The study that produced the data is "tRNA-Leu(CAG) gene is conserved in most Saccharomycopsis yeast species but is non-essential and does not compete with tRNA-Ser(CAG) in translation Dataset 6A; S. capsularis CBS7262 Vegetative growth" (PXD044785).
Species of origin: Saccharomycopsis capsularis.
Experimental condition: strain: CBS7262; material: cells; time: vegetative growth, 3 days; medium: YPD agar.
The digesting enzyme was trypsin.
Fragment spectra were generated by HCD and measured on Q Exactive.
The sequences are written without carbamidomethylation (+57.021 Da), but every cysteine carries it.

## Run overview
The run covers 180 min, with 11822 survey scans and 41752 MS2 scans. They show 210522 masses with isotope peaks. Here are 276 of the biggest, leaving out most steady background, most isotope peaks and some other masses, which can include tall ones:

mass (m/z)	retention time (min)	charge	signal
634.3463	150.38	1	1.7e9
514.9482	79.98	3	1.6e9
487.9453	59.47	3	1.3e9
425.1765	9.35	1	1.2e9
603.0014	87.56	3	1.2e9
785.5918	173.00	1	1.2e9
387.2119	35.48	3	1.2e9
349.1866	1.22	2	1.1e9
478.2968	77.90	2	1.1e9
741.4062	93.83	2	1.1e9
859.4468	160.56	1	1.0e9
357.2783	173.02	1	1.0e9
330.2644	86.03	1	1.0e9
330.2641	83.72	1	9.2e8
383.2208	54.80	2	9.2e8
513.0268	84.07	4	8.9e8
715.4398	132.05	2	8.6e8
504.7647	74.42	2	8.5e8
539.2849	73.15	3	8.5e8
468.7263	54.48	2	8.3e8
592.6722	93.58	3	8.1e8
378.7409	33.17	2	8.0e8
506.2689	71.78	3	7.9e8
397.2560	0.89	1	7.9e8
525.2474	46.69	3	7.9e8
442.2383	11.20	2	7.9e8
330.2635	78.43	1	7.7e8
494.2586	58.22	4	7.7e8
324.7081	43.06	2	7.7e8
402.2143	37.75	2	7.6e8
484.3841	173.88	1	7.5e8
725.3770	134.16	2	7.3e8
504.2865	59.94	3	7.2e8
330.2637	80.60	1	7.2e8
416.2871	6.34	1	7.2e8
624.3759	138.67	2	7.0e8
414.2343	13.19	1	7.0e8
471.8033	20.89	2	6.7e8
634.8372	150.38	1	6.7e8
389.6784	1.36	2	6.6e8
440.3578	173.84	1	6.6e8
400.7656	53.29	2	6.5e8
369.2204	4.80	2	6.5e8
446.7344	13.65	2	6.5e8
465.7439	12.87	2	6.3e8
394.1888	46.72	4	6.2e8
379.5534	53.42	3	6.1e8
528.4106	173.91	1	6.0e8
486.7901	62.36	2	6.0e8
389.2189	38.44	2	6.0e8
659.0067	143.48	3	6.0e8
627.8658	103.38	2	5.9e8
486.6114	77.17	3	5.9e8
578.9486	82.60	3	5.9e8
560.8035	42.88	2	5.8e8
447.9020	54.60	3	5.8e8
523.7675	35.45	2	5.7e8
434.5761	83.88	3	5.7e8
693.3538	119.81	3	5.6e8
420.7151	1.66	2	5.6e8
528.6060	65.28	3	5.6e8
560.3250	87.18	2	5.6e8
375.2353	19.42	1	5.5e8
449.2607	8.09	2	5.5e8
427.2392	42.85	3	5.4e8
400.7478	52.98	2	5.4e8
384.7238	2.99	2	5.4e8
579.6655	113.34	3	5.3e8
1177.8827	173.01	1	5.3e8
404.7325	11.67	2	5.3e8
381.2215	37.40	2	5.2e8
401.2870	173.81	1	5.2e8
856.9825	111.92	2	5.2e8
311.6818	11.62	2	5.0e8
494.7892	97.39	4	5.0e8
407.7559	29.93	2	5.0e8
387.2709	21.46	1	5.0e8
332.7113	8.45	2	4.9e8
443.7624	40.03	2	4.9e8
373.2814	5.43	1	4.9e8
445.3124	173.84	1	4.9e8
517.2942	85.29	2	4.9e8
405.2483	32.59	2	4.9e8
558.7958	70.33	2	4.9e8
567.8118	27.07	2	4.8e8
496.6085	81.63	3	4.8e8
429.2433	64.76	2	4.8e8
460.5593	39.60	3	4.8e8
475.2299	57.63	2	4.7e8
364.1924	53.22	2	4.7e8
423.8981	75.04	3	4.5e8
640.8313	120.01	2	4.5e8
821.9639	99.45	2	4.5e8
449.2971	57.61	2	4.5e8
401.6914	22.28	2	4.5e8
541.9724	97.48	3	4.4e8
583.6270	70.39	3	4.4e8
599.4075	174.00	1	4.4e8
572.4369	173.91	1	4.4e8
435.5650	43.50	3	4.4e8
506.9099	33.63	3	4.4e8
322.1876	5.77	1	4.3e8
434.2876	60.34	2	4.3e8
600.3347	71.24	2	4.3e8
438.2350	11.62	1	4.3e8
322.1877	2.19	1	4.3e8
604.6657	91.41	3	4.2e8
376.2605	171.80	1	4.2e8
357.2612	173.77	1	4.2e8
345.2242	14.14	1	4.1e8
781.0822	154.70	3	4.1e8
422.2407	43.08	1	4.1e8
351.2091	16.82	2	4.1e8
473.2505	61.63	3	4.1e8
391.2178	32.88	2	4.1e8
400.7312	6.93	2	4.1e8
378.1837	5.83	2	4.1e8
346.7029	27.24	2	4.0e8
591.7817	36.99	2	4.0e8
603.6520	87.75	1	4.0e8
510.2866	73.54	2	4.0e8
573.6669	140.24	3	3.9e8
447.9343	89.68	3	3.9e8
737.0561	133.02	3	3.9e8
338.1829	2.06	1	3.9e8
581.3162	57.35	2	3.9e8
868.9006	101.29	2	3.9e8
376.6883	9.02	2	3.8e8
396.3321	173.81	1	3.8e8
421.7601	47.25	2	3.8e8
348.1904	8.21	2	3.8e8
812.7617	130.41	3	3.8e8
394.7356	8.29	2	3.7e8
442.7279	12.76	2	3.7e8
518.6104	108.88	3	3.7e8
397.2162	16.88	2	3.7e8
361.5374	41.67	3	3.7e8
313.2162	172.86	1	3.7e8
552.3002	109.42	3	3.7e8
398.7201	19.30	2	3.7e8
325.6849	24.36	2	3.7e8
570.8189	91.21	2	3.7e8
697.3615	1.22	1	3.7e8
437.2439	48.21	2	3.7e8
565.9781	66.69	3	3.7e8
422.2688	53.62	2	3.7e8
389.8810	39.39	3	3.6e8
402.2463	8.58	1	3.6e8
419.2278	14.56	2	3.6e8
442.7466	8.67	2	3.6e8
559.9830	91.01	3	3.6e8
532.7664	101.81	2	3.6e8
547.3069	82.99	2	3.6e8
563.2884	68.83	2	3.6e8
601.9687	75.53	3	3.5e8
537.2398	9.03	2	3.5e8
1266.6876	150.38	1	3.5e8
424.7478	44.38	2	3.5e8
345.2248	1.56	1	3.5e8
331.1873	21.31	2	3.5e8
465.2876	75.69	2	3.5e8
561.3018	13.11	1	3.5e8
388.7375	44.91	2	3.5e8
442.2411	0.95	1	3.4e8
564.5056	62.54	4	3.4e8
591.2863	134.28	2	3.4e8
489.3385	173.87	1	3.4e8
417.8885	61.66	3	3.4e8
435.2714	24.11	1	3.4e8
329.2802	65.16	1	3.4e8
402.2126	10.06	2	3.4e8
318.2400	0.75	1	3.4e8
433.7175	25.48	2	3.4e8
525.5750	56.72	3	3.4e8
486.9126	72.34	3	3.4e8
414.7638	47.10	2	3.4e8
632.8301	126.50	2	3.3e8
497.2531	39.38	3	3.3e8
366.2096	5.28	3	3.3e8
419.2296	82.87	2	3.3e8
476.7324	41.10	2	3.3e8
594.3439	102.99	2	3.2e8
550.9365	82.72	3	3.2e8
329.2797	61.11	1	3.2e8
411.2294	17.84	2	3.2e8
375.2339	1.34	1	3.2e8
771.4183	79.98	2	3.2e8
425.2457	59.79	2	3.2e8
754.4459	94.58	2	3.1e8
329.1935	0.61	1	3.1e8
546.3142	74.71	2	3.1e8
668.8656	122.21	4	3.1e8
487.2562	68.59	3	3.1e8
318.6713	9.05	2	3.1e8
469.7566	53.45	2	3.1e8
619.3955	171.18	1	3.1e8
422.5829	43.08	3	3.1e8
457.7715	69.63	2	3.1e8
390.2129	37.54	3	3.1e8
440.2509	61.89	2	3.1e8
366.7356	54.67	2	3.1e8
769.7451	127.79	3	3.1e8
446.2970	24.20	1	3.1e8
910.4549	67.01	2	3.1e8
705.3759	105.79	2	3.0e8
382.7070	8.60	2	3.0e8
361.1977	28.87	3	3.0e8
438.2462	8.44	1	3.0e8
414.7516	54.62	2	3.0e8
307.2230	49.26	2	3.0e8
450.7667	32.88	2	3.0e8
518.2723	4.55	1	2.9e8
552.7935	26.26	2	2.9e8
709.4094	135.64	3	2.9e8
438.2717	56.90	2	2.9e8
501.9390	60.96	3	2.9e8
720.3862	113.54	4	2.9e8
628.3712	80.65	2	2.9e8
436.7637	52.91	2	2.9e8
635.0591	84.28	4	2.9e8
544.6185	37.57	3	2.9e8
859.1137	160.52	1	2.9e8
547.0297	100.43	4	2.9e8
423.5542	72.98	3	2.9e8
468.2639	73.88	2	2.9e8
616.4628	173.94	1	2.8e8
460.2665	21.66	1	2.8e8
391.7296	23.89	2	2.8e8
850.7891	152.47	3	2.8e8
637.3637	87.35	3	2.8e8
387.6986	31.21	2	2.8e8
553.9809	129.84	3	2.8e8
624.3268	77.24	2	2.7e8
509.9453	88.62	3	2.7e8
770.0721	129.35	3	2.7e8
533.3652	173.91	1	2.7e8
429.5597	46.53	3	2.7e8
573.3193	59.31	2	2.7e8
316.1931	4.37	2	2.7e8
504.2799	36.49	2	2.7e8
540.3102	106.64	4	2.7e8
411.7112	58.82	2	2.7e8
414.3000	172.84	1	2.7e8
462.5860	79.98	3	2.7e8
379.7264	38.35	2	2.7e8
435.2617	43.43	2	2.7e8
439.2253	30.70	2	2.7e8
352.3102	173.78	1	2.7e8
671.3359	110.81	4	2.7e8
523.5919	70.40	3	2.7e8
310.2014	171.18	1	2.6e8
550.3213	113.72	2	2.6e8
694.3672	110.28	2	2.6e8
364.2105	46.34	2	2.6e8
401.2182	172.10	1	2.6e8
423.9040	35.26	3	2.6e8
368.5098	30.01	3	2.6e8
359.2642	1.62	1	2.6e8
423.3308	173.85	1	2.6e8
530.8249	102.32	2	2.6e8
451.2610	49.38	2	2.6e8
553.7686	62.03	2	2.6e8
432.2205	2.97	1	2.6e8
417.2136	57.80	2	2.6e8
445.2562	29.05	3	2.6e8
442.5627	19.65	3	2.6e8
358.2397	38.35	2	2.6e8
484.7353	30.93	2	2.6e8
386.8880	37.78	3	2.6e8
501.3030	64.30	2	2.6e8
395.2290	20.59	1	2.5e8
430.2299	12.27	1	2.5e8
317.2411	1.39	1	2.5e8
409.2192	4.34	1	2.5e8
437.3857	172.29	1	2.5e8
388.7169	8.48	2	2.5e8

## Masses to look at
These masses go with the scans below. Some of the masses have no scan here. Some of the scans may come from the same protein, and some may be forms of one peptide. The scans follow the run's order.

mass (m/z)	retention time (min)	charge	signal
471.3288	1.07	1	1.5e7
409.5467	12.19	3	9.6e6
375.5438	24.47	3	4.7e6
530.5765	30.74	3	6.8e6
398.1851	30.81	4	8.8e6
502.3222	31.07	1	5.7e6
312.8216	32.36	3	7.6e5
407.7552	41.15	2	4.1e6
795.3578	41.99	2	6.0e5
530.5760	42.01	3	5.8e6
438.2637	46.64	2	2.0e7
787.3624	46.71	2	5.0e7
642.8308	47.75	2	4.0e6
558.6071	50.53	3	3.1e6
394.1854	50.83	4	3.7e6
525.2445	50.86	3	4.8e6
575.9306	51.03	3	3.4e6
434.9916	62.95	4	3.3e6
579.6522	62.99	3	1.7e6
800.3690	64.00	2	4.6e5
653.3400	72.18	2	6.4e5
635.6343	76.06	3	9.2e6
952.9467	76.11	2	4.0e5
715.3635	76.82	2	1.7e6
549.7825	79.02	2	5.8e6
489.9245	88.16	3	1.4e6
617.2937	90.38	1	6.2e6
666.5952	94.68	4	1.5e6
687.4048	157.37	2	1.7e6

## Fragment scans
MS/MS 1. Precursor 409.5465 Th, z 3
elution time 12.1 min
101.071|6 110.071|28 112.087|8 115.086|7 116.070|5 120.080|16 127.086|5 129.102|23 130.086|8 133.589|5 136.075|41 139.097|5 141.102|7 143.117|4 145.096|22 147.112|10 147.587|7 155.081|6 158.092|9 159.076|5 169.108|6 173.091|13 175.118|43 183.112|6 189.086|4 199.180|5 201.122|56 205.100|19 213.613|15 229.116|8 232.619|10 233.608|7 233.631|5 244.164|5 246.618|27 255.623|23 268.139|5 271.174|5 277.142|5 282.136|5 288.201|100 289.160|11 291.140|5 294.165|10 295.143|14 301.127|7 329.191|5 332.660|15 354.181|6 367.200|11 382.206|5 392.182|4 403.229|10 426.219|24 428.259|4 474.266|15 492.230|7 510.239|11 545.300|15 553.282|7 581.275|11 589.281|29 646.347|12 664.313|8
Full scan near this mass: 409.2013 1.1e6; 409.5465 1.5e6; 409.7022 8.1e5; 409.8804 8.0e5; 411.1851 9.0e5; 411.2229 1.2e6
Best candidate: RHDTATAADLR
P(correct): 99%
Fragment annotation: 175.118 is y1 +R, 288.201 is y2 +L, 403.229 is y3 +D, 474.266 is y4 +A, 545.300 is y5 +A, 646.347 is y6 +T, 294.165 is b2 +RH, 147.587 is b2^2, 205.100 is b3^2 +D, 510.239 is b4 +T, 255.623 is b4^2, 581.275 is b5 +A, 291.140 is b5^2, 158.092 is y1-17, 271.174 is y2-17, 277.142 is b2-17, 492.230 is b4-18, 246.618 is b4-18^2, 282.136 is b5-18^2, 664.313 is b6-18, 332.660 is b6-18^2, 553.282 is a5, 145.096 is int TA-28, 155.081 is int TA-18, 173.091 is int TA, 201.122 is int DL-28, 229.116 is int DL, 110.071 is imm(H), 112.087 is imm(R-17)

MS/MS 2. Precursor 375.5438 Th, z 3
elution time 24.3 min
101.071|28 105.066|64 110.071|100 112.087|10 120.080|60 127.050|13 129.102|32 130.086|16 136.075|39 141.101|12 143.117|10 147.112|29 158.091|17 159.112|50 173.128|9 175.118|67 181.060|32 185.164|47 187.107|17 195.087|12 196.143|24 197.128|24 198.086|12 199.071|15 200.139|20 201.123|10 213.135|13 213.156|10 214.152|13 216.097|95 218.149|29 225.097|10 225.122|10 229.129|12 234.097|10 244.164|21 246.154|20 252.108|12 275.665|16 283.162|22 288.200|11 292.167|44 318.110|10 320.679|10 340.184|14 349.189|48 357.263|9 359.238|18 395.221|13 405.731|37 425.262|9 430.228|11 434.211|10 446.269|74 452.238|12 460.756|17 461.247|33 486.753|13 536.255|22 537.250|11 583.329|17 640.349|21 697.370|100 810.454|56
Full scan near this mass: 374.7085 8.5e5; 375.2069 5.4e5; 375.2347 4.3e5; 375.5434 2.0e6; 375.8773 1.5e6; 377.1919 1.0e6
Best candidate: no confident match

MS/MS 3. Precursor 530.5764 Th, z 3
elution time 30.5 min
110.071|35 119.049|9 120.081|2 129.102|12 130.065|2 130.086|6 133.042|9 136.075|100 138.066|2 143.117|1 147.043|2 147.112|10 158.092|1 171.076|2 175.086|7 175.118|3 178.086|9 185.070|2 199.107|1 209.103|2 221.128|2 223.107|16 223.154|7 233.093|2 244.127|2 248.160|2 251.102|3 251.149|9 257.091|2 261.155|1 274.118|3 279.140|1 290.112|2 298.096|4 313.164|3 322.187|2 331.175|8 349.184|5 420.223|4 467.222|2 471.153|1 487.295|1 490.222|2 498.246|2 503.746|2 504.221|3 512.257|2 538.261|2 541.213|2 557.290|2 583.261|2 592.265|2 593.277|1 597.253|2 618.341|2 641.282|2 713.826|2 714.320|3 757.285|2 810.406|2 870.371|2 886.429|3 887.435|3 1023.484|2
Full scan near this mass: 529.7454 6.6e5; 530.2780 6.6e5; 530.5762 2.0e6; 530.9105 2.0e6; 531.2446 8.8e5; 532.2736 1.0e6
Best candidate: YSGVCHTDLHAW[Oxidation]K
P(correct): 75%
Fragment annotation: 147.112 is y1 +K, 349.184 is y2 +W[Oxidation], 420.223 is y3 +A, 557.290 is y4 +H, 279.140 is y4^2, 886.429 is y7 +TDL, 1023.484 is y8 +H, 512.257 is y8^2, 592.265 is y9^2 +C, 713.826 is y12^2 +SGV, 251.102 is b2 +YS, 129.102 is y1-18, 130.086 is y1-17, 331.175 is y2-18, 503.746 is y8-17^2, 583.261 is y9-18^2, 233.093 is b2-18, 290.112 is b3-18, 223.107 is a2, 209.103 is int HA, 223.154 is int LH-28, 244.127 is int SGV, 251.149 is int LH, 274.118 is int AW[Oxidation], 298.096 is int CH, 322.187 is int LHA, 467.222 is int HTDL, 110.071 is imm(H), 133.042 is imm(C(cam)), 136.075 is imm(Y), 887.435 is y7 iso1

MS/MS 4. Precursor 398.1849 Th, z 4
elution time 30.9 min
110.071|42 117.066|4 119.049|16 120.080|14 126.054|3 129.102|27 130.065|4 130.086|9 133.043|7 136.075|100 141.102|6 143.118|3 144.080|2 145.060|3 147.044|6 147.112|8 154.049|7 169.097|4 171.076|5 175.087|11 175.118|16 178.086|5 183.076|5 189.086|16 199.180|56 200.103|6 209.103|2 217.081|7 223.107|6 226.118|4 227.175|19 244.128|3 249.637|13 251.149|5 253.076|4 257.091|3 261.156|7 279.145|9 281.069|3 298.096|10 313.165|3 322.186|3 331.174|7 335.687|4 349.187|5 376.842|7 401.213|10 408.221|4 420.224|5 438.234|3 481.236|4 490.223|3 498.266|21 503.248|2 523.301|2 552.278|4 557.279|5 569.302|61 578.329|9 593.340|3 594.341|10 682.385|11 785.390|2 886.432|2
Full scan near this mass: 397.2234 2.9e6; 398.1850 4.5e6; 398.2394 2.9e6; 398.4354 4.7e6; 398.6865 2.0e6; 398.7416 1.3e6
Best candidate: YSGVCHTDLHAW[Oxidation]K
P(correct): 75%
Fragment annotation: 147.112 is y1 +K, 349.187 is y2 +W[Oxidation], 420.224 is y3 +A, 557.279 is y4 +H, 279.145 is y4^2, 335.687 is y5^2 +L, 785.390 is y6 +D, 886.432 is y7 +T, 129.102 is y1-18, 130.086 is y1-17, 331.174 is y2-18, 503.248 is y8-18^2, 223.107 is a2, 226.118 is int SGV-18, 244.128 is int SGV, 322.186 is int LHA, 110.071 is imm(H), 133.043 is imm(C(cam)), 136.075 is imm(Y)

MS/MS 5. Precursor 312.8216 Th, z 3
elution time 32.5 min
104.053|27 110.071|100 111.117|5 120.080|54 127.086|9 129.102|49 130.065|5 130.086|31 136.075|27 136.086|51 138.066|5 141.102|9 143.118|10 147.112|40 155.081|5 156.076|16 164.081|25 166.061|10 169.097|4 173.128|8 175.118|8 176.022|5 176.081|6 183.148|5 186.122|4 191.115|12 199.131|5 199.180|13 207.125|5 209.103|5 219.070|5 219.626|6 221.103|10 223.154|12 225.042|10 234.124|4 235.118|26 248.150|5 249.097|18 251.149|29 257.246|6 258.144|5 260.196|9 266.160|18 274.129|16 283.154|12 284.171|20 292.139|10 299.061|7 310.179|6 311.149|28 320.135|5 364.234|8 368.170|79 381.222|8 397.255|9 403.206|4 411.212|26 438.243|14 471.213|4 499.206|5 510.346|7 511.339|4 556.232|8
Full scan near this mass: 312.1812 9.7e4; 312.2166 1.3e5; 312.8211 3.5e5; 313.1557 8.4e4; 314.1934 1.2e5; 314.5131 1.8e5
Best candidate: [Delta:H(2)C(2)]-HFGMGPHK
P(correct): 90%
Fragment annotation: 147.112 is y1 +K, 284.171 is y2 +H, 381.222 is y3 +P, 191.115 is y3^2, 438.243 is y4 +G, 219.626 is y4^2, 164.081 is b1 +[Delta:H(2)C(2)]-H, 311.149 is b2 +F, 156.076 is b2^2, 368.170 is b3 +G, 499.206 is b4 +M, 556.232 is b5 +G, 129.102 is y1-18, 130.086 is y1-17, 266.160 is y2-18, 136.086 is a1, 283.154 is a2, 471.213 is a4, 127.086 is int GP-28, 155.081 is int GP, 207.125 is int PH-28, 235.118 is int PH, 292.139 is int GPH, 104.053 is imm(M), 110.071 is imm(H), 120.080 is imm(F)

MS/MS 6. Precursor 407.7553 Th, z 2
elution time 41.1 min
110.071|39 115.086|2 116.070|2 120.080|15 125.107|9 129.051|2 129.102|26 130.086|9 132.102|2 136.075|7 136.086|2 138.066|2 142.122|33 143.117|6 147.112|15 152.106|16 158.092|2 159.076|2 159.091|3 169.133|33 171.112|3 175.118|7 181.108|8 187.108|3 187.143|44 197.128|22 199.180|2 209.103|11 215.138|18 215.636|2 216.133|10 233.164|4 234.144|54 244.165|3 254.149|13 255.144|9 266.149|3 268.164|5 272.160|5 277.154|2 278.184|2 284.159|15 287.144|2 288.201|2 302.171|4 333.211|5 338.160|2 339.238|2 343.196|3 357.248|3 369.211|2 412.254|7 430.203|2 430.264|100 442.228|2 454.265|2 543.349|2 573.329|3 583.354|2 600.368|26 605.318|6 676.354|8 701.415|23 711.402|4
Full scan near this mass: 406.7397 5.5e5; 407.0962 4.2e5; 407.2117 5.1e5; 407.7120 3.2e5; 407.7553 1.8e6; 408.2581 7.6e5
Best candidate: LTGIPVSK
P(correct): 99%
Fragment annotation: 147.112 is y1 +K, 234.144 is y2 +S, 333.211 is y3 +V, 430.264 is y4 +P, 215.636 is y4^2, 543.349 is y5 +I, 600.368 is y6 +G, 701.415 is y7 +T, 215.138 is b2 +LT, 272.160 is b3 +G, 129.102 is y1-18, 130.086 is y1-17, 216.133 is y2-18, 412.254 is y4-18, 197.128 is b2-18, 254.149 is b3-18, 187.143 is a2, 244.165 is a3, 143.117 is int GI-28, 159.076 is int TG, 171.112 is int GI, 187.108 is int VS, 266.149 is int PVS-18, 268.164 is int GIP, 284.159 is int PVS, 369.211 is int TGIP

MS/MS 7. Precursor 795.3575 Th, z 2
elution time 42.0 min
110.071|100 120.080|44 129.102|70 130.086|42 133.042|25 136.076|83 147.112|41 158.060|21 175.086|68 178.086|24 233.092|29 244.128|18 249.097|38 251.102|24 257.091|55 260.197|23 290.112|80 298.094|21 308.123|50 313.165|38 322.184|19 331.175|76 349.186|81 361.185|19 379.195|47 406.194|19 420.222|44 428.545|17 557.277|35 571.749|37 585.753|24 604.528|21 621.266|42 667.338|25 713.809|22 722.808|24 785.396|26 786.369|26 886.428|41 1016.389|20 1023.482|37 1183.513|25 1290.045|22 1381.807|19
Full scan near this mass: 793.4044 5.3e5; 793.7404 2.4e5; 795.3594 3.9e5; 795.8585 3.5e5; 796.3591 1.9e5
Best candidate: YSGVCHTDLHAW[Oxidation]K
P(correct): 90%
Fragment annotation: 147.112 is y1 +K, 349.186 is y2 +W[Oxidation], 420.222 is y3 +A, 557.277 is y4 +H, 785.396 is y6 +DL, 886.428 is y7 +T, 1023.482 is y8 +H, 1183.513 is y9 +C, 251.102 is b2 +YS, 308.123 is b3 +G, 585.753 is b10^2, 621.266 is b11^2 +A, 129.102 is y1-18, 130.086 is y1-17, 331.175 is y2-18, 233.092 is b2-18, 290.112 is b3-18, 786.369 is precursor-18^2, 244.128 is int SGV, 298.094 is int CH, 322.184 is int LHA, 110.071 is imm(H), 133.042 is imm(C(cam)), 136.076 is imm(Y)

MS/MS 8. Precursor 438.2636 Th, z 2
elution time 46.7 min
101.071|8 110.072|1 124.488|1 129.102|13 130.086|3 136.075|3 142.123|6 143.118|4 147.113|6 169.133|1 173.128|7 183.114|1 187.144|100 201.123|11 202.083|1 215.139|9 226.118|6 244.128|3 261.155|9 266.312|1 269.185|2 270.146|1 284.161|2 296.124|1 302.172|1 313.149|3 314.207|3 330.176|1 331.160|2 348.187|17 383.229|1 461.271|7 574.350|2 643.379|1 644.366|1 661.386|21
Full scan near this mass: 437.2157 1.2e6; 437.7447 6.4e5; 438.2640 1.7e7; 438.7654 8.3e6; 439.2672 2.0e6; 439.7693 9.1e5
Best candidate: TISLISNK
P(correct): 99%
Fragment annotation: 147.113 is y1 +K, 261.155 is y2 +N, 348.187 is y3 +S, 461.271 is y4 +I, 574.350 is y5 +L, 661.386 is y6 +S, 215.139 is b2 +TI, 302.172 is b3 +S, 129.102 is y1-18, 130.086 is y1-17, 244.128 is y2-17, 330.176 is y3-18, 331.160 is y3-17, 643.379 is y6-18, 644.366 is y6-17, 284.161 is b3-18, 187.144 is a2, 173.128 is int IS-28, 183.114 is int IS-18, 201.123 is int IS, 202.083 is int SN, 314.207 is int ISL

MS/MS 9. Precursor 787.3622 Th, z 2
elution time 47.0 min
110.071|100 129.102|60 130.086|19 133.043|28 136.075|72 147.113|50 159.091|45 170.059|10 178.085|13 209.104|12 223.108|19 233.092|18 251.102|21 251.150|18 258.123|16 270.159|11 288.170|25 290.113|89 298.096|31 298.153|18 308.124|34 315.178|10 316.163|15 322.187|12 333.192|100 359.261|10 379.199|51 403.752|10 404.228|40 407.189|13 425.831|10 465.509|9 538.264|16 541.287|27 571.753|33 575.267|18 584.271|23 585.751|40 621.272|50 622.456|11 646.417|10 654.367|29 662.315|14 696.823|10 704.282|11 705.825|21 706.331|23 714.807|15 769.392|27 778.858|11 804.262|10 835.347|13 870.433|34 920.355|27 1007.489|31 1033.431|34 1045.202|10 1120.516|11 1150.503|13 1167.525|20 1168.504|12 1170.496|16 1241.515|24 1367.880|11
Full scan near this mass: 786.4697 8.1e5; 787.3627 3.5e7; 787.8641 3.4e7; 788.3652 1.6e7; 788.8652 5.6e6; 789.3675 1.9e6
Compared with scan 7, this peptide measures about 15.99 Da lighter. Recurring here: scan 7's b2, b3, b10^2, b11^2 and y1. Shifted by that mass: scan 7's y2 to 333.192, y3 to 404.228, y4 to 541.287, y6 to 769.392, y7 to 870.433.
Best candidate: YSGVCHTDLHAWK
P(correct): 99%
Fragment annotation: 147.113 is y1 +K, 333.192 is y2 +W, 404.228 is y3 +A, 541.287 is y4 +H, 654.367 is y5 +L, 769.392 is y6 +D, 870.433 is y7 +T, 1007.489 is y8 +H, 1167.525 is y9 +C, 584.271 is y9^2, 662.315 is y11^2 +GV, 705.825 is y12^2 +S, 251.102 is b2 +YS, 308.124 is b3 +G, 407.189 is b4 +V, 704.282 is b6 +CH, 920.355 is b8 +TD, 1033.431 is b9 +L, 1170.496 is b10 +H, 585.751 is b10^2, 1241.515 is b11 +A, 621.272 is b11^2, 129.102 is y1-18, 130.086 is y1-17, 315.178 is y2-18, 316.163 is y2-17, 1150.503 is y9-17, 575.267 is y9-18^2, 696.823 is y12-18^2, 233.092 is b2-18, 290.113 is b3-18, 223.108 is a2, 379.199 is a4, 778.858 is precursor-17^2, 209.104 is int HA, 251.150 is int LH, 258.123 is int AW, 298.096 is int CH, 322.187 is int LHA, 110.071 is imm(H), 133.043 is imm(C(cam)), 136.075 is imm(Y), 159.091 is imm(W), 706.331 is y12^2 iso1

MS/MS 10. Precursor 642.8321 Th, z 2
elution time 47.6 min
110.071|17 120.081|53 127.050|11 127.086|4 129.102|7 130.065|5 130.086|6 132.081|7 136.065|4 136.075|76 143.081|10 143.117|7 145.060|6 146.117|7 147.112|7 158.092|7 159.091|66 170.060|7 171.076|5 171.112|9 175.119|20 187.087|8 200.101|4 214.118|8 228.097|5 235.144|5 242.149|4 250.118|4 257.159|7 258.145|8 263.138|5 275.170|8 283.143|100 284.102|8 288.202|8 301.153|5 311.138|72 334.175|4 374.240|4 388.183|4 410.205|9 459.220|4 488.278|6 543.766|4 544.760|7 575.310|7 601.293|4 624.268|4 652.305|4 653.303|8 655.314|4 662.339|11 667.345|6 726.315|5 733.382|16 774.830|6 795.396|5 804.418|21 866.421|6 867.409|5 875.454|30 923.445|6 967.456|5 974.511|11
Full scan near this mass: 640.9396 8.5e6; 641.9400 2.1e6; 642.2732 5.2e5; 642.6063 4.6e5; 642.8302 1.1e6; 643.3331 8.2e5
Best candidate: FYVAAASSNVQK
P(correct): 99%
Fragment annotation: 147.112 is y1 +K, 275.170 is y2 +Q, 374.240 is y3 +V, 488.278 is y4 +N, 575.310 is y5 +S, 662.339 is y6 +S, 733.382 is y7 +A, 804.418 is y8 +A, 875.454 is y9 +A, 974.511 is y10 +V, 311.138 is b2 +FY, 410.205 is b3 +V, 129.102 is y1-18, 130.086 is y1-17, 257.159 is y2-18, 258.145 is y2-17, 283.143 is a2, 143.081 is int AA, 143.117 is int VA-28, 171.112 is int VA, 214.118 is int NV, 235.144 is int YV-28, 242.149 is int VAA, 263.138 is int YV, 334.175 is int YVA, 388.183 is int SSNV, 120.081 is imm(F), 136.075 is imm(Y)

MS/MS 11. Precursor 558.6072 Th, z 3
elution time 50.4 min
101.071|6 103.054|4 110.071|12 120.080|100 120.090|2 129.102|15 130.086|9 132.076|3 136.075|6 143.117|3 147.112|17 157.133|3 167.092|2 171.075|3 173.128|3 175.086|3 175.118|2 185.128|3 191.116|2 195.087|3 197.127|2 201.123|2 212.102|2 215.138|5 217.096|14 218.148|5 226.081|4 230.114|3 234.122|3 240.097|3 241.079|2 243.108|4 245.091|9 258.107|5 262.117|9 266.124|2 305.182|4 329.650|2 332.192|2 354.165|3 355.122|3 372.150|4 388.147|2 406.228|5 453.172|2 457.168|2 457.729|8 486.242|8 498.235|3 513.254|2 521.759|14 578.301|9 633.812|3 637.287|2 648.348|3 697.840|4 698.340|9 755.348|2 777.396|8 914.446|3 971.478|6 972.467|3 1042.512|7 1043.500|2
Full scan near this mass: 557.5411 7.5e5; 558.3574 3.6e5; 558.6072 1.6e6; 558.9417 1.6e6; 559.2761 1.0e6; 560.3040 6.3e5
Best candidate: unassigned

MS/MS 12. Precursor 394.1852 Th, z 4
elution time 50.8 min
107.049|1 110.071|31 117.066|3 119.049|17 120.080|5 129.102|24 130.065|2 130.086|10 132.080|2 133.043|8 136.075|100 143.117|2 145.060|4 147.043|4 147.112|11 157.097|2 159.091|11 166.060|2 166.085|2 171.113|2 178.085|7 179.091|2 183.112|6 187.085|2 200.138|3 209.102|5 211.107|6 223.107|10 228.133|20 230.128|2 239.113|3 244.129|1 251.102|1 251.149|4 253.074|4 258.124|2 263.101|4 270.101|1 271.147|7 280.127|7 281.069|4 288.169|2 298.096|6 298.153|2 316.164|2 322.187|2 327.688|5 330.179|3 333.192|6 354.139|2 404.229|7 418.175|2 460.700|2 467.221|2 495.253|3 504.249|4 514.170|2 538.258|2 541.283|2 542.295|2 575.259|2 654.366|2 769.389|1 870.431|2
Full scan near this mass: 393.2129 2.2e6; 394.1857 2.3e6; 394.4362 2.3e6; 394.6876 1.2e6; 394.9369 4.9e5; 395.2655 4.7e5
The same neutral mass as scan 9, at another charge, but 4 min later. The peaks in common include that scan's b2, y1, y2, y3, y4, y5, y6 and y7.
Best candidate: YSGVCHTDLHAWK
P(correct): 99%
Fragment annotation: 147.112 is y1 +K, 333.192 is y2 +W, 404.229 is y3 +A, 541.283 is y4 +H, 271.147 is y4^2, 654.366 is y5 +L, 327.688 is y5^2, 769.389 is y6 +D, 870.431 is y7 +T, 504.249 is y8^2 +H, 251.102 is b2 +YS, 129.102 is y1-18, 130.086 is y1-17, 316.164 is y2-17, 495.253 is y8-18^2, 575.259 is y9-18^2, 223.107 is a2, 280.127 is a3, 117.066 is int SG-28, 145.060 is int SG, 157.097 is int GV, 209.102 is int HA, 230.128 is int AW-28, 239.113 is int HT, 244.129 is int SGV, 251.149 is int LH, 258.124 is int AW, 270.101 is int CH-28, 298.096 is int CH, 322.187 is int LHA, 354.139 is int HTD, 467.221 is int HTDL, 514.170 is int CHTD, 110.071 is imm(H), 133.043 is imm(C(cam)), 136.075 is imm(Y), 159.091 is imm(W)

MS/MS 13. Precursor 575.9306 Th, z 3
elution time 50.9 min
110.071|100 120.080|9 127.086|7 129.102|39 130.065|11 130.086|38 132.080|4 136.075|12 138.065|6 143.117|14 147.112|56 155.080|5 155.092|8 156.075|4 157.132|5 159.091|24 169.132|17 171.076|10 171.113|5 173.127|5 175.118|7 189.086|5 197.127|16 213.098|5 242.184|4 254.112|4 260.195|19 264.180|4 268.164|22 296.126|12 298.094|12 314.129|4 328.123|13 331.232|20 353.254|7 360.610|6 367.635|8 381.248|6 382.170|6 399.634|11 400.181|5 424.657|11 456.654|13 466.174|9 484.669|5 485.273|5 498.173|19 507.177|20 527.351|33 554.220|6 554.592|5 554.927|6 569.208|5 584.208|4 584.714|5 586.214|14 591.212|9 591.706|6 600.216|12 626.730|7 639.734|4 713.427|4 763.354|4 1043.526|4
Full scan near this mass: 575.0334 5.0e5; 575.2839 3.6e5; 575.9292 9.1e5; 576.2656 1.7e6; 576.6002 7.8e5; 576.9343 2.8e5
Best candidate: HCM[Oxidation]THDNTWPVALK
P(correct): 99%
Fragment annotation: 147.112 is y1 +K, 260.195 is y2 +L, 331.232 is y3 +A, 527.351 is y5 +PV, 264.180 is y5^2, 713.427 is y6 +W, 298.094 is b2 +HC, 399.634 is b6^2, 456.654 is b7^2 +N, 507.177 is b8^2 +T, 600.216 is b9^2 +W, 129.102 is y1-18, 130.086 is y1-17, 242.184 is y2-18, 498.173 is b8-18^2, 591.212 is b9-18^2, 591.706 is b9-17^2, 639.734 is b10-18^2, 554.592 is precursor-64^3, 143.117 is int VA-28, 169.132 is int PV-28, 171.113 is int VA, 197.127 is int PV, 268.164 is int PVA, 381.248 is int PVAL, 110.071 is imm(H), 159.091 is imm(W), 554.927 is precursor-64^3 iso1

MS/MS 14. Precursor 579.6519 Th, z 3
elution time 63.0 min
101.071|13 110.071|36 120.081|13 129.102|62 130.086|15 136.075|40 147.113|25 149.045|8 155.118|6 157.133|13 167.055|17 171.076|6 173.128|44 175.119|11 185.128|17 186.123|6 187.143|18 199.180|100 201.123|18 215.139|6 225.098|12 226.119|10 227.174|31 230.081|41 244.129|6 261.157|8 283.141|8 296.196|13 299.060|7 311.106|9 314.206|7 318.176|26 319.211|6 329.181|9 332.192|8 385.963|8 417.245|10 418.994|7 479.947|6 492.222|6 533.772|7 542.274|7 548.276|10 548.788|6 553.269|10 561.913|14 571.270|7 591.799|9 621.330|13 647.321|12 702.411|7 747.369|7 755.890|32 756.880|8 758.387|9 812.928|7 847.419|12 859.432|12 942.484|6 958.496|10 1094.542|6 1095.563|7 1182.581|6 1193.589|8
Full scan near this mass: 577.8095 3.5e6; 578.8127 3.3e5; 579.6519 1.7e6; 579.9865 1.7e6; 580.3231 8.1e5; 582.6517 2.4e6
Best candidate: ILSIQSHVTHGFVGNK
P(correct): 99%
Fragment annotation: 147.113 is y1 +K, 261.157 is y2 +N, 318.176 is y3 +G, 417.245 is y4 +V, 621.330 is y6 +GF, 758.387 is y7 +H, 859.432 is y8 +T, 958.496 is y9 +V, 1095.563 is y10 +H, 548.276 is y10^2, 1182.581 is y11 +S, 591.799 is y11^2, 755.890 is y14^2 +SIQ, 227.174 is b2 +IL, 314.206 is b3 +S, 129.102 is y1-18, 130.086 is y1-17, 244.129 is y2-17, 647.321 is y12-17^2, 747.369 is y14-17^2, 296.196 is b3-18, 199.180 is a2, 173.128 is int LS-28, 201.123 is int LS, 225.098 is int SH, 329.181 is int SIQ, 101.071 is imm(Q), 110.071 is imm(H), 120.081 is imm(F)

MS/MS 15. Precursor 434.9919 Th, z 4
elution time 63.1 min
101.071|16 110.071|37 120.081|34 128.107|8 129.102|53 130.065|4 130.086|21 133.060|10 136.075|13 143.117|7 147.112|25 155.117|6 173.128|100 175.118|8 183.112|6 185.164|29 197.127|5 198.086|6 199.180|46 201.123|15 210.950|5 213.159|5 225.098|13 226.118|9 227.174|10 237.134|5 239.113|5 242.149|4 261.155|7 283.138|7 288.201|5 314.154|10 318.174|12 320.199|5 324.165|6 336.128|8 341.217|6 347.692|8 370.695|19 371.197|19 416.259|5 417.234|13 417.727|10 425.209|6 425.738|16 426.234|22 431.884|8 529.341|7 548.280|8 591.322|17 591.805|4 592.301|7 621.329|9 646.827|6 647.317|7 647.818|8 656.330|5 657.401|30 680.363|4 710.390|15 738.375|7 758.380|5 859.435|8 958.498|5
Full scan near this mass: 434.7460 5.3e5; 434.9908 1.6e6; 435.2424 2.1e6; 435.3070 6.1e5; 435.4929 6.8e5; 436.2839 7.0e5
The same neutral mass as scan 14, in a different charge state and at about the same time. The peaks in common include that scan's y2, y3, y6, y7, y8, y9, y10^2 and y11^2.
Best candidate: ILSIQSHVTHGFVGNK
P(correct): 99%
Fragment annotation: 147.112 is y1 +K, 261.155 is y2 +N, 318.174 is y3 +G, 621.329 is y6 +GFV, 758.380 is y7 +H, 859.435 is y8 +T, 958.498 is y9 +V, 548.280 is y10^2 +H, 591.805 is y11^2 +S, 227.174 is b2 +IL, 710.390 is b13^2, 129.102 is y1-18, 130.086 is y1-17, 646.827 is y12-18^2, 647.317 is y12-17^2, 199.180 is a2, 324.165 is int SHV, 425.209 is int SHVT, 101.071 is imm(Q), 110.071 is imm(H), 120.081 is imm(F), 647.818 is y12-17^2 iso1

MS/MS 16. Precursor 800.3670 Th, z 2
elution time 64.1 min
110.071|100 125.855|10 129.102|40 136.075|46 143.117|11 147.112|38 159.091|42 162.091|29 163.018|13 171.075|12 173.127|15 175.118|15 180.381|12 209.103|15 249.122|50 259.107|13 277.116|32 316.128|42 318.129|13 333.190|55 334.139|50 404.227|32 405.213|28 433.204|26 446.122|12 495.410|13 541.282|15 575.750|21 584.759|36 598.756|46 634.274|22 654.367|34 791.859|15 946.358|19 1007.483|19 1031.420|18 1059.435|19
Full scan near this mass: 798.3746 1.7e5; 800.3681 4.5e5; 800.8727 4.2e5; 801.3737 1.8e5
Against scan 12, the neutral mass is about 26.01 Da heavier. Recurring here: scan 12's y1, y2, y3, y4 and y5. Moved by the same mass: that scan's b2 to 277.116.
Best candidate: [Delta:H(2)C(2)]-YSGVCHTDLHAWK
P(correct): 90%
Fragment annotation: 147.112 is y1 +K, 333.190 is y2 +W, 404.227 is y3 +A, 541.282 is y4 +H, 654.367 is y5 +L, 277.116 is b2 +[Delta:H(2)C(2)]-YS, 334.139 is b3 +G, 433.204 is b4 +V, 946.358 is b8, 1059.435 is b9 +L, 598.756 is b10^2 +H, 634.274 is b11^2 +A, 129.102 is y1-18, 575.750 is y9-17^2, 259.107 is b2-18, 316.128 is b3-18, 162.091 is a1, 249.122 is a2, 405.213 is a4, 791.859 is precursor-17^2, 209.103 is int HA, 110.071 is imm(H), 136.075 is imm(Y), 159.091 is imm(W)

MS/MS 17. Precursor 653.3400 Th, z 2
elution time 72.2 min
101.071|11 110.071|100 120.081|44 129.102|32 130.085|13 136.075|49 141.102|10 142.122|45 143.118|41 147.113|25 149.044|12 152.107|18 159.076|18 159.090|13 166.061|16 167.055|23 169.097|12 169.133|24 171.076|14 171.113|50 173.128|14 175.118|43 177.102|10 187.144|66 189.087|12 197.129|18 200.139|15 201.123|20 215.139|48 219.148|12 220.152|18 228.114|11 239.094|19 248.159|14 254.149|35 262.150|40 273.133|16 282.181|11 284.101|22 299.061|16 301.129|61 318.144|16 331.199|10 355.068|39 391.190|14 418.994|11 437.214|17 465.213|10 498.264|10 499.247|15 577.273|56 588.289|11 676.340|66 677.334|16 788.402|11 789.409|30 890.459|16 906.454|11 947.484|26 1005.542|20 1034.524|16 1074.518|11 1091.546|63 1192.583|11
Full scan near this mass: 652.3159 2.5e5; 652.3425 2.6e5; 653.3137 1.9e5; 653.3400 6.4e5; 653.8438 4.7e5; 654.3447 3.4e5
Best candidate: LTGSGTIVWESR
P(correct): 99%
Fragment annotation: 175.118 is y1 +R, 262.150 is y2 +S, 391.190 is y3 +E, 577.273 is y4 +W, 676.340 is y5 +V, 890.459 is y7 +TI, 947.484 is y8 +G, 1034.524 is y9 +S, 1091.546 is y10 +G, 1192.583 is y11 +T, 215.139 is b2 +LT, 1074.518 is y10-17, 588.289 is y11-17^2, 197.129 is b2-18, 254.149 is b3-18, 499.247 is b6-18, 187.144 is a2, 159.090 is imm(W)

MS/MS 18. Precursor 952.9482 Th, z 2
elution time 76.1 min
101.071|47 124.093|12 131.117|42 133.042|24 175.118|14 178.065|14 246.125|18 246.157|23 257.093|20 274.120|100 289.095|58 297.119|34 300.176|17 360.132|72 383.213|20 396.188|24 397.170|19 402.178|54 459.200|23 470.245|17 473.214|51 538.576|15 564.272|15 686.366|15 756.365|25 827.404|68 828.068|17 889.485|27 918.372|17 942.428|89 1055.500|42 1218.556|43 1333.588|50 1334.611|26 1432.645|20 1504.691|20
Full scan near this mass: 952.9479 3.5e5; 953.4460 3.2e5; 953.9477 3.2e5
Best candidate: ICQAVDYIDATANSHAR
P(correct): 99%
Fragment annotation: 175.118 is y1 +R, 246.157 is y2 +A, 383.213 is y3 +H, 470.245 is y4 +S, 756.365 is y7 +TAN, 827.404 is y8 +A, 942.428 is y9 +D, 1055.500 is y10 +I, 1333.588 is y12 +DY, 274.120 is b2 +IC, 402.178 is b3 +Q, 473.214 is b4 +A, 246.125 is a2, 289.095 is int CQ, 360.132 is int CQA, 459.200 is int CQAV, 101.071 is imm(Q), 133.042 is imm(C(cam))

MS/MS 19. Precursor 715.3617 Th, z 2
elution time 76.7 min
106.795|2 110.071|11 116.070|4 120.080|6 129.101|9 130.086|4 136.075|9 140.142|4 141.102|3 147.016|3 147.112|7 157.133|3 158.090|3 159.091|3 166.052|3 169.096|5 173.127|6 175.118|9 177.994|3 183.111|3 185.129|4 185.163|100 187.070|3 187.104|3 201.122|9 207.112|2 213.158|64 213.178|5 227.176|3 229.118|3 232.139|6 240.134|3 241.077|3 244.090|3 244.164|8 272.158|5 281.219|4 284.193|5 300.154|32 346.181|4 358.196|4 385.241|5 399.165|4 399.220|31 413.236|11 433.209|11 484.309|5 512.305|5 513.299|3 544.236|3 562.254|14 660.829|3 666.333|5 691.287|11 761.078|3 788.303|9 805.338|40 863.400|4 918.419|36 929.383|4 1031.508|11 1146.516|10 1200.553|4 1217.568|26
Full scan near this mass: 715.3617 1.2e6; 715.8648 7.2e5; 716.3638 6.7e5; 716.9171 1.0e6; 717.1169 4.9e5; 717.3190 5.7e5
Best candidate: none found

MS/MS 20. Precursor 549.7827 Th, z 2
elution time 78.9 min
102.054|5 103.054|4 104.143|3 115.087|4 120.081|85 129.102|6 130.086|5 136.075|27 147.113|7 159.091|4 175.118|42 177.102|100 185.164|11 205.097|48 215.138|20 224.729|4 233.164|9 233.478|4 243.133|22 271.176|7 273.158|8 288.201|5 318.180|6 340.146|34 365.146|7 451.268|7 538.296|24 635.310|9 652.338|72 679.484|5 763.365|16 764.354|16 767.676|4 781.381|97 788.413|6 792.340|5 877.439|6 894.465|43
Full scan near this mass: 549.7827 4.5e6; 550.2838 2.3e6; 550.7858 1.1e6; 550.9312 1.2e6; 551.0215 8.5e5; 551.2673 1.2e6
Best candidate: GFIENSYLR
P(correct): 99%
Fragment annotation: 175.118 is y1 +R, 288.201 is y2 +L, 451.268 is y3 +Y, 538.296 is y4 +S, 652.338 is y5 +N, 781.381 is y6 +E, 894.465 is y7 +I, 205.097 is b2 +GF, 318.180 is b3 +I, 271.176 is y2-17, 635.310 is y5-17, 763.365 is y6-18, 764.354 is y6-17, 877.439 is y7-17, 177.102 is a2, 215.138 is int IE-28, 243.133 is int IE, 365.146 is int NSY, 102.054 is imm(E), 120.081 is imm(F), 136.075 is imm(Y)

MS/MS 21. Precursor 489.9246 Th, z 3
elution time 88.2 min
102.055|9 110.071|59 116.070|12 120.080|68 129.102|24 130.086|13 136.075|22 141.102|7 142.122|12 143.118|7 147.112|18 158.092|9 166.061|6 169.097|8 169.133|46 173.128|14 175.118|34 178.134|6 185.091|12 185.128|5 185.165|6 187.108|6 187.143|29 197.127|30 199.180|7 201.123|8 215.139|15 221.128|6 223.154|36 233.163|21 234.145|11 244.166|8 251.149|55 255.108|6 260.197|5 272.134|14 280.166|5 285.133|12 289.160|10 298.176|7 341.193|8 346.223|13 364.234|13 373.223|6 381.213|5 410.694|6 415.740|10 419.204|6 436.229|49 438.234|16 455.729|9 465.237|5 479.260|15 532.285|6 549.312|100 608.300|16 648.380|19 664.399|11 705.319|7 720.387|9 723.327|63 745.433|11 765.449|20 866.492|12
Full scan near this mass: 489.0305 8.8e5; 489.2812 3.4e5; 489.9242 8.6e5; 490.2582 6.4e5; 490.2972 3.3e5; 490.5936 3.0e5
Best candidate: HLIDEDPVLFNR
P(correct): 99%
Fragment annotation: 175.118 is y1 +R, 289.160 is y2 +N, 436.229 is y3 +F, 549.312 is y4 +L, 648.380 is y5 +V, 745.433 is y6 +P, 373.223 is y6^2, 251.149 is b2 +HL, 364.234 is b3 +I, 479.260 is b4 +D, 608.300 is b5 +E, 723.327 is b6 +D, 410.694 is b7^2 +P, 158.092 is y1-17, 272.134 is y2-17, 419.204 is y3-17, 532.285 is y4-17, 346.223 is b3-18, 705.319 is b6-18, 223.154 is a2, 169.133 is int PV-28, 197.127 is int PV, 102.055 is imm(E), 110.071 is imm(H), 120.080 is imm(F)

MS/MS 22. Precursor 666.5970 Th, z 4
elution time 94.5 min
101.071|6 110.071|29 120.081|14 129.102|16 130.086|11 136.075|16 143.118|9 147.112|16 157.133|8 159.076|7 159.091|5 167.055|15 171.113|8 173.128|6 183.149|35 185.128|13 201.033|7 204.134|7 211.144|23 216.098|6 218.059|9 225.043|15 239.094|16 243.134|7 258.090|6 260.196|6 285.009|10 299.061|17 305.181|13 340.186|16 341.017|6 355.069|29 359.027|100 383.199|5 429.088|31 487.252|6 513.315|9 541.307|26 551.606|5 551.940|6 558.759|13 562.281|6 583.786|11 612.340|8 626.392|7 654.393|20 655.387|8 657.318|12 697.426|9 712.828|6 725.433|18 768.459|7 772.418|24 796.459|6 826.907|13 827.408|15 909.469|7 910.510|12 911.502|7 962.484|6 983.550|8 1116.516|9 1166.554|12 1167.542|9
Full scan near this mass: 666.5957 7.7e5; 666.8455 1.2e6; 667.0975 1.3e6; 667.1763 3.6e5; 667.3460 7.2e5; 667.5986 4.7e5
Best candidate: VRDGIIAAGGTPLEFPCHPIQETGK
P(correct): 99%
Fragment annotation: 147.112 is y1 +K, 204.134 is y2 +G, 305.181 is y3 +T, 562.281 is y5 +QE, 772.418 is y7 +PI, 909.469 is y8 +H, 1166.554 is y10 +PC, 583.786 is y10^2, 657.318 is y11^2 +F, 826.907 is y14^2 +PLE, 551.606 is y14^3, 541.307 is b5, 654.393 is b6 +I, 725.433 is b7 +A, 796.459 is b8 +A, 910.510 is b10 +GG, 129.102 is y1-18, 130.086 is y1-17, 712.828 is y12-18^2, 120.081 is b2-17^2, 513.315 is a5, 626.392 is a6, 216.098 is int GGT, 340.186 is int PLE, 487.252 is int PLEF, 101.071 is imm(Q), 110.071 is imm(H), 551.940 is y14^3 iso1, 827.408 is y14^2 iso1

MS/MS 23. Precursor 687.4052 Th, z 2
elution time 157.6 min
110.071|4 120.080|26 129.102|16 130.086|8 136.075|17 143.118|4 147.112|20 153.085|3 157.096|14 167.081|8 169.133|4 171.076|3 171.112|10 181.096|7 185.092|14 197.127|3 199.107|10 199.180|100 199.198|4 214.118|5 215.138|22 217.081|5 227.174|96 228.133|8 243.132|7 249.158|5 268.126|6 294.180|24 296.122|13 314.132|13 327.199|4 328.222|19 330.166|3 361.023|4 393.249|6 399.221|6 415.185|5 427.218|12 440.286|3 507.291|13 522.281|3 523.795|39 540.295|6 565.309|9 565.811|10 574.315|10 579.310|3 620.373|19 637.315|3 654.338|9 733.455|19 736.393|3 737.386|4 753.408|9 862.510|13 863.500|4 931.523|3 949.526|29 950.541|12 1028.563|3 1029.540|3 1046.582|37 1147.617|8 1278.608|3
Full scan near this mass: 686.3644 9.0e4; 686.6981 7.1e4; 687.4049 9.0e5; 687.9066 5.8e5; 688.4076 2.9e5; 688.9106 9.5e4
Best candidate: LLTPSEILNVFK
P(correct): 99%
Fragment annotation: 147.112 is y1 +K, 294.180 is y2 +F, 393.249 is y3 +V, 507.291 is y4 +N, 620.373 is y5 +L, 733.455 is y6 +I, 862.510 is y7 +E, 949.526 is y8 +S, 1046.582 is y9 +P, 523.795 is y9^2, 1147.617 is y10 +T, 574.315 is y10^2, 227.174 is b2 +LL, 328.222 is b3 +T, 129.102 is y1-18, 130.086 is y1-17, 931.523 is y8-18, 1028.563 is y9-18, 565.309 is y10-18^2, 565.811 is y10-17^2, 199.180 is a2, 157.096 is int PS-28, 167.081 is int PS-18, 171.112 is int TP-28, 181.096 is int TP-18, 185.092 is int PS, 197.127 is int LT-18, 199.107 is int TP, 214.118 is int NV, 215.138 is int LT, 217.081 is int SE, 228.133 is int LN, 243.132 is int EI, 296.122 is int PSE-18, 314.132 is int PSE, 327.199 is int LNV, 330.166 is int SEI, 399.221 is int LTPS, 427.218 is int PSEI, 440.286 is int ILNV, 654.338 is int PSEILN, 120.080 is imm(F)

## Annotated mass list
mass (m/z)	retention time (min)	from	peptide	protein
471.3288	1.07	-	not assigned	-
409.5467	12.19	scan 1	RHDTATAADLR	Chaperone ATPase (A0AAV5QGY0)
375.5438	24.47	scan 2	not assigned	-
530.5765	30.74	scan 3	YSGVCHTDLHAW[Oxidation]K (uncertain)	alcohol dehydrogenase (A0AAV5QNU6), if the peptide is right
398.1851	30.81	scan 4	YSGVCHTDLHAW[Oxidation]K (uncertain)	alcohol dehydrogenase (A0AAV5QNU6), if the peptide is right
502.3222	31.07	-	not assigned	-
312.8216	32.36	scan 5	[Delta:H(2)C(2)]-HFGMGPHK	RP28 (A0AAV5QVC6)
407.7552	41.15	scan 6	LTGIPVSK	Chaperone ATPase (A0AAV5QGY0)
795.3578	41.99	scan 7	YSGVCHTDLHAW[Oxidation]K	alcohol dehydrogenase (A0AAV5QNU6)
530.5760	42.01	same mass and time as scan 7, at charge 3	YSGVCHTDLHAW[Oxidation]K	alcohol dehydrogenase (A0AAV5QNU6)
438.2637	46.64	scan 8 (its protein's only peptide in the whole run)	TISLISNK	Scd6 protein (A0AAV5QJN2) (rests on one peptide)
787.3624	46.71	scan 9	YSGVCHTDLHAWK	alcohol dehydrogenase (A0AAV5QNU6)
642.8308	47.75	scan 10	FYVAAASSNVQK	Homoaconitase, mitochondrial (A0AAV5QUF8)
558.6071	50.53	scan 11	not assigned	-
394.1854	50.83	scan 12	YSGVCHTDLHAWK	alcohol dehydrogenase (A0AAV5QNU6)
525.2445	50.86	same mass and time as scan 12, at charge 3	YSGVCHTDLHAWK	alcohol dehydrogenase (A0AAV5QNU6)
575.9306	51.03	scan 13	HCM[Oxidation]THDNTWPVALK	Homoaconitase, mitochondrial (A0AAV5QUF8)
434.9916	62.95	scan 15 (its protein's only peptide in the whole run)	ILSIQSHVTHGFVGNK	pyridoxal kinase (A0AAV5QE70) (rests on one peptide)
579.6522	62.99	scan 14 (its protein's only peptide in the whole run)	ILSIQSHVTHGFVGNK	pyridoxal kinase (A0AAV5QE70) (rests on one peptide)
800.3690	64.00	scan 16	[Delta:H(2)C(2)]-YSGVCHTDLHAWK	alcohol dehydrogenase (A0AAV5QNU6)
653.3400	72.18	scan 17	LTGSGTIVWESR	Dihydroxy-acid dehydratase (A0AAV5QU43)
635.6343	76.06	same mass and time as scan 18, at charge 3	ICQAVDYIDATANSHAR	ATP-dependent 6-phosphofructokinase (A0AAV5QP62)
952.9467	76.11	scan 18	ICQAVDYIDATANSHAR	ATP-dependent 6-phosphofructokinase (A0AAV5QP62)
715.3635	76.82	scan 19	not assigned	-
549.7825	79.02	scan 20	GFIENSYLR	DNA-directed RNA polymerase subunit (I7AW10)
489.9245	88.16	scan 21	HLIDEDPVLFNR	DNA-directed RNA polymerase subunit (I7AW10)
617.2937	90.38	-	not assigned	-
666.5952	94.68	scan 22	VRDGIIAAGGTPLEFPCHPIQETGK	Dihydroxy-acid dehydratase (A0AAV5QU43)
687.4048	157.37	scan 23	LLTPSEILNVFK	DNA-directed RNA polymerase subunit (I7AW10)

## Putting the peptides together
- Scans 1 and 6: 2 peptides of Chaperone ATPase (DASC09_013090, A0AAV5QGY0, Saccharomycopsis crataegensis). These scans cover residues 497-507 and 554-561 of its 898 residues.
- Scans 10 and 13: 2 peptides of Homoaconitase, mitochondrial (DASC09_055310, A0AAV5QUF8, Saccharomycopsis crataegensis). These scans cover residues 62-75 and 372-383 of its 693 residues.
- Scans 17 and 22: 2 peptides of Dihydroxy-acid dehydratase (DASC09_054400, A0AAV5QU43, Saccharomycopsis crataegensis). These scans cover residues 135-159 and 227-238 of its 657 residues.
- Scans 20, 21 and 23: 3 peptides of DNA-directed RNA polymerase subunit (I7AW10, Saccharomycopsis capsularis). These scans cover residues 14-25, 248-259 and 611-619 of its 871 residues.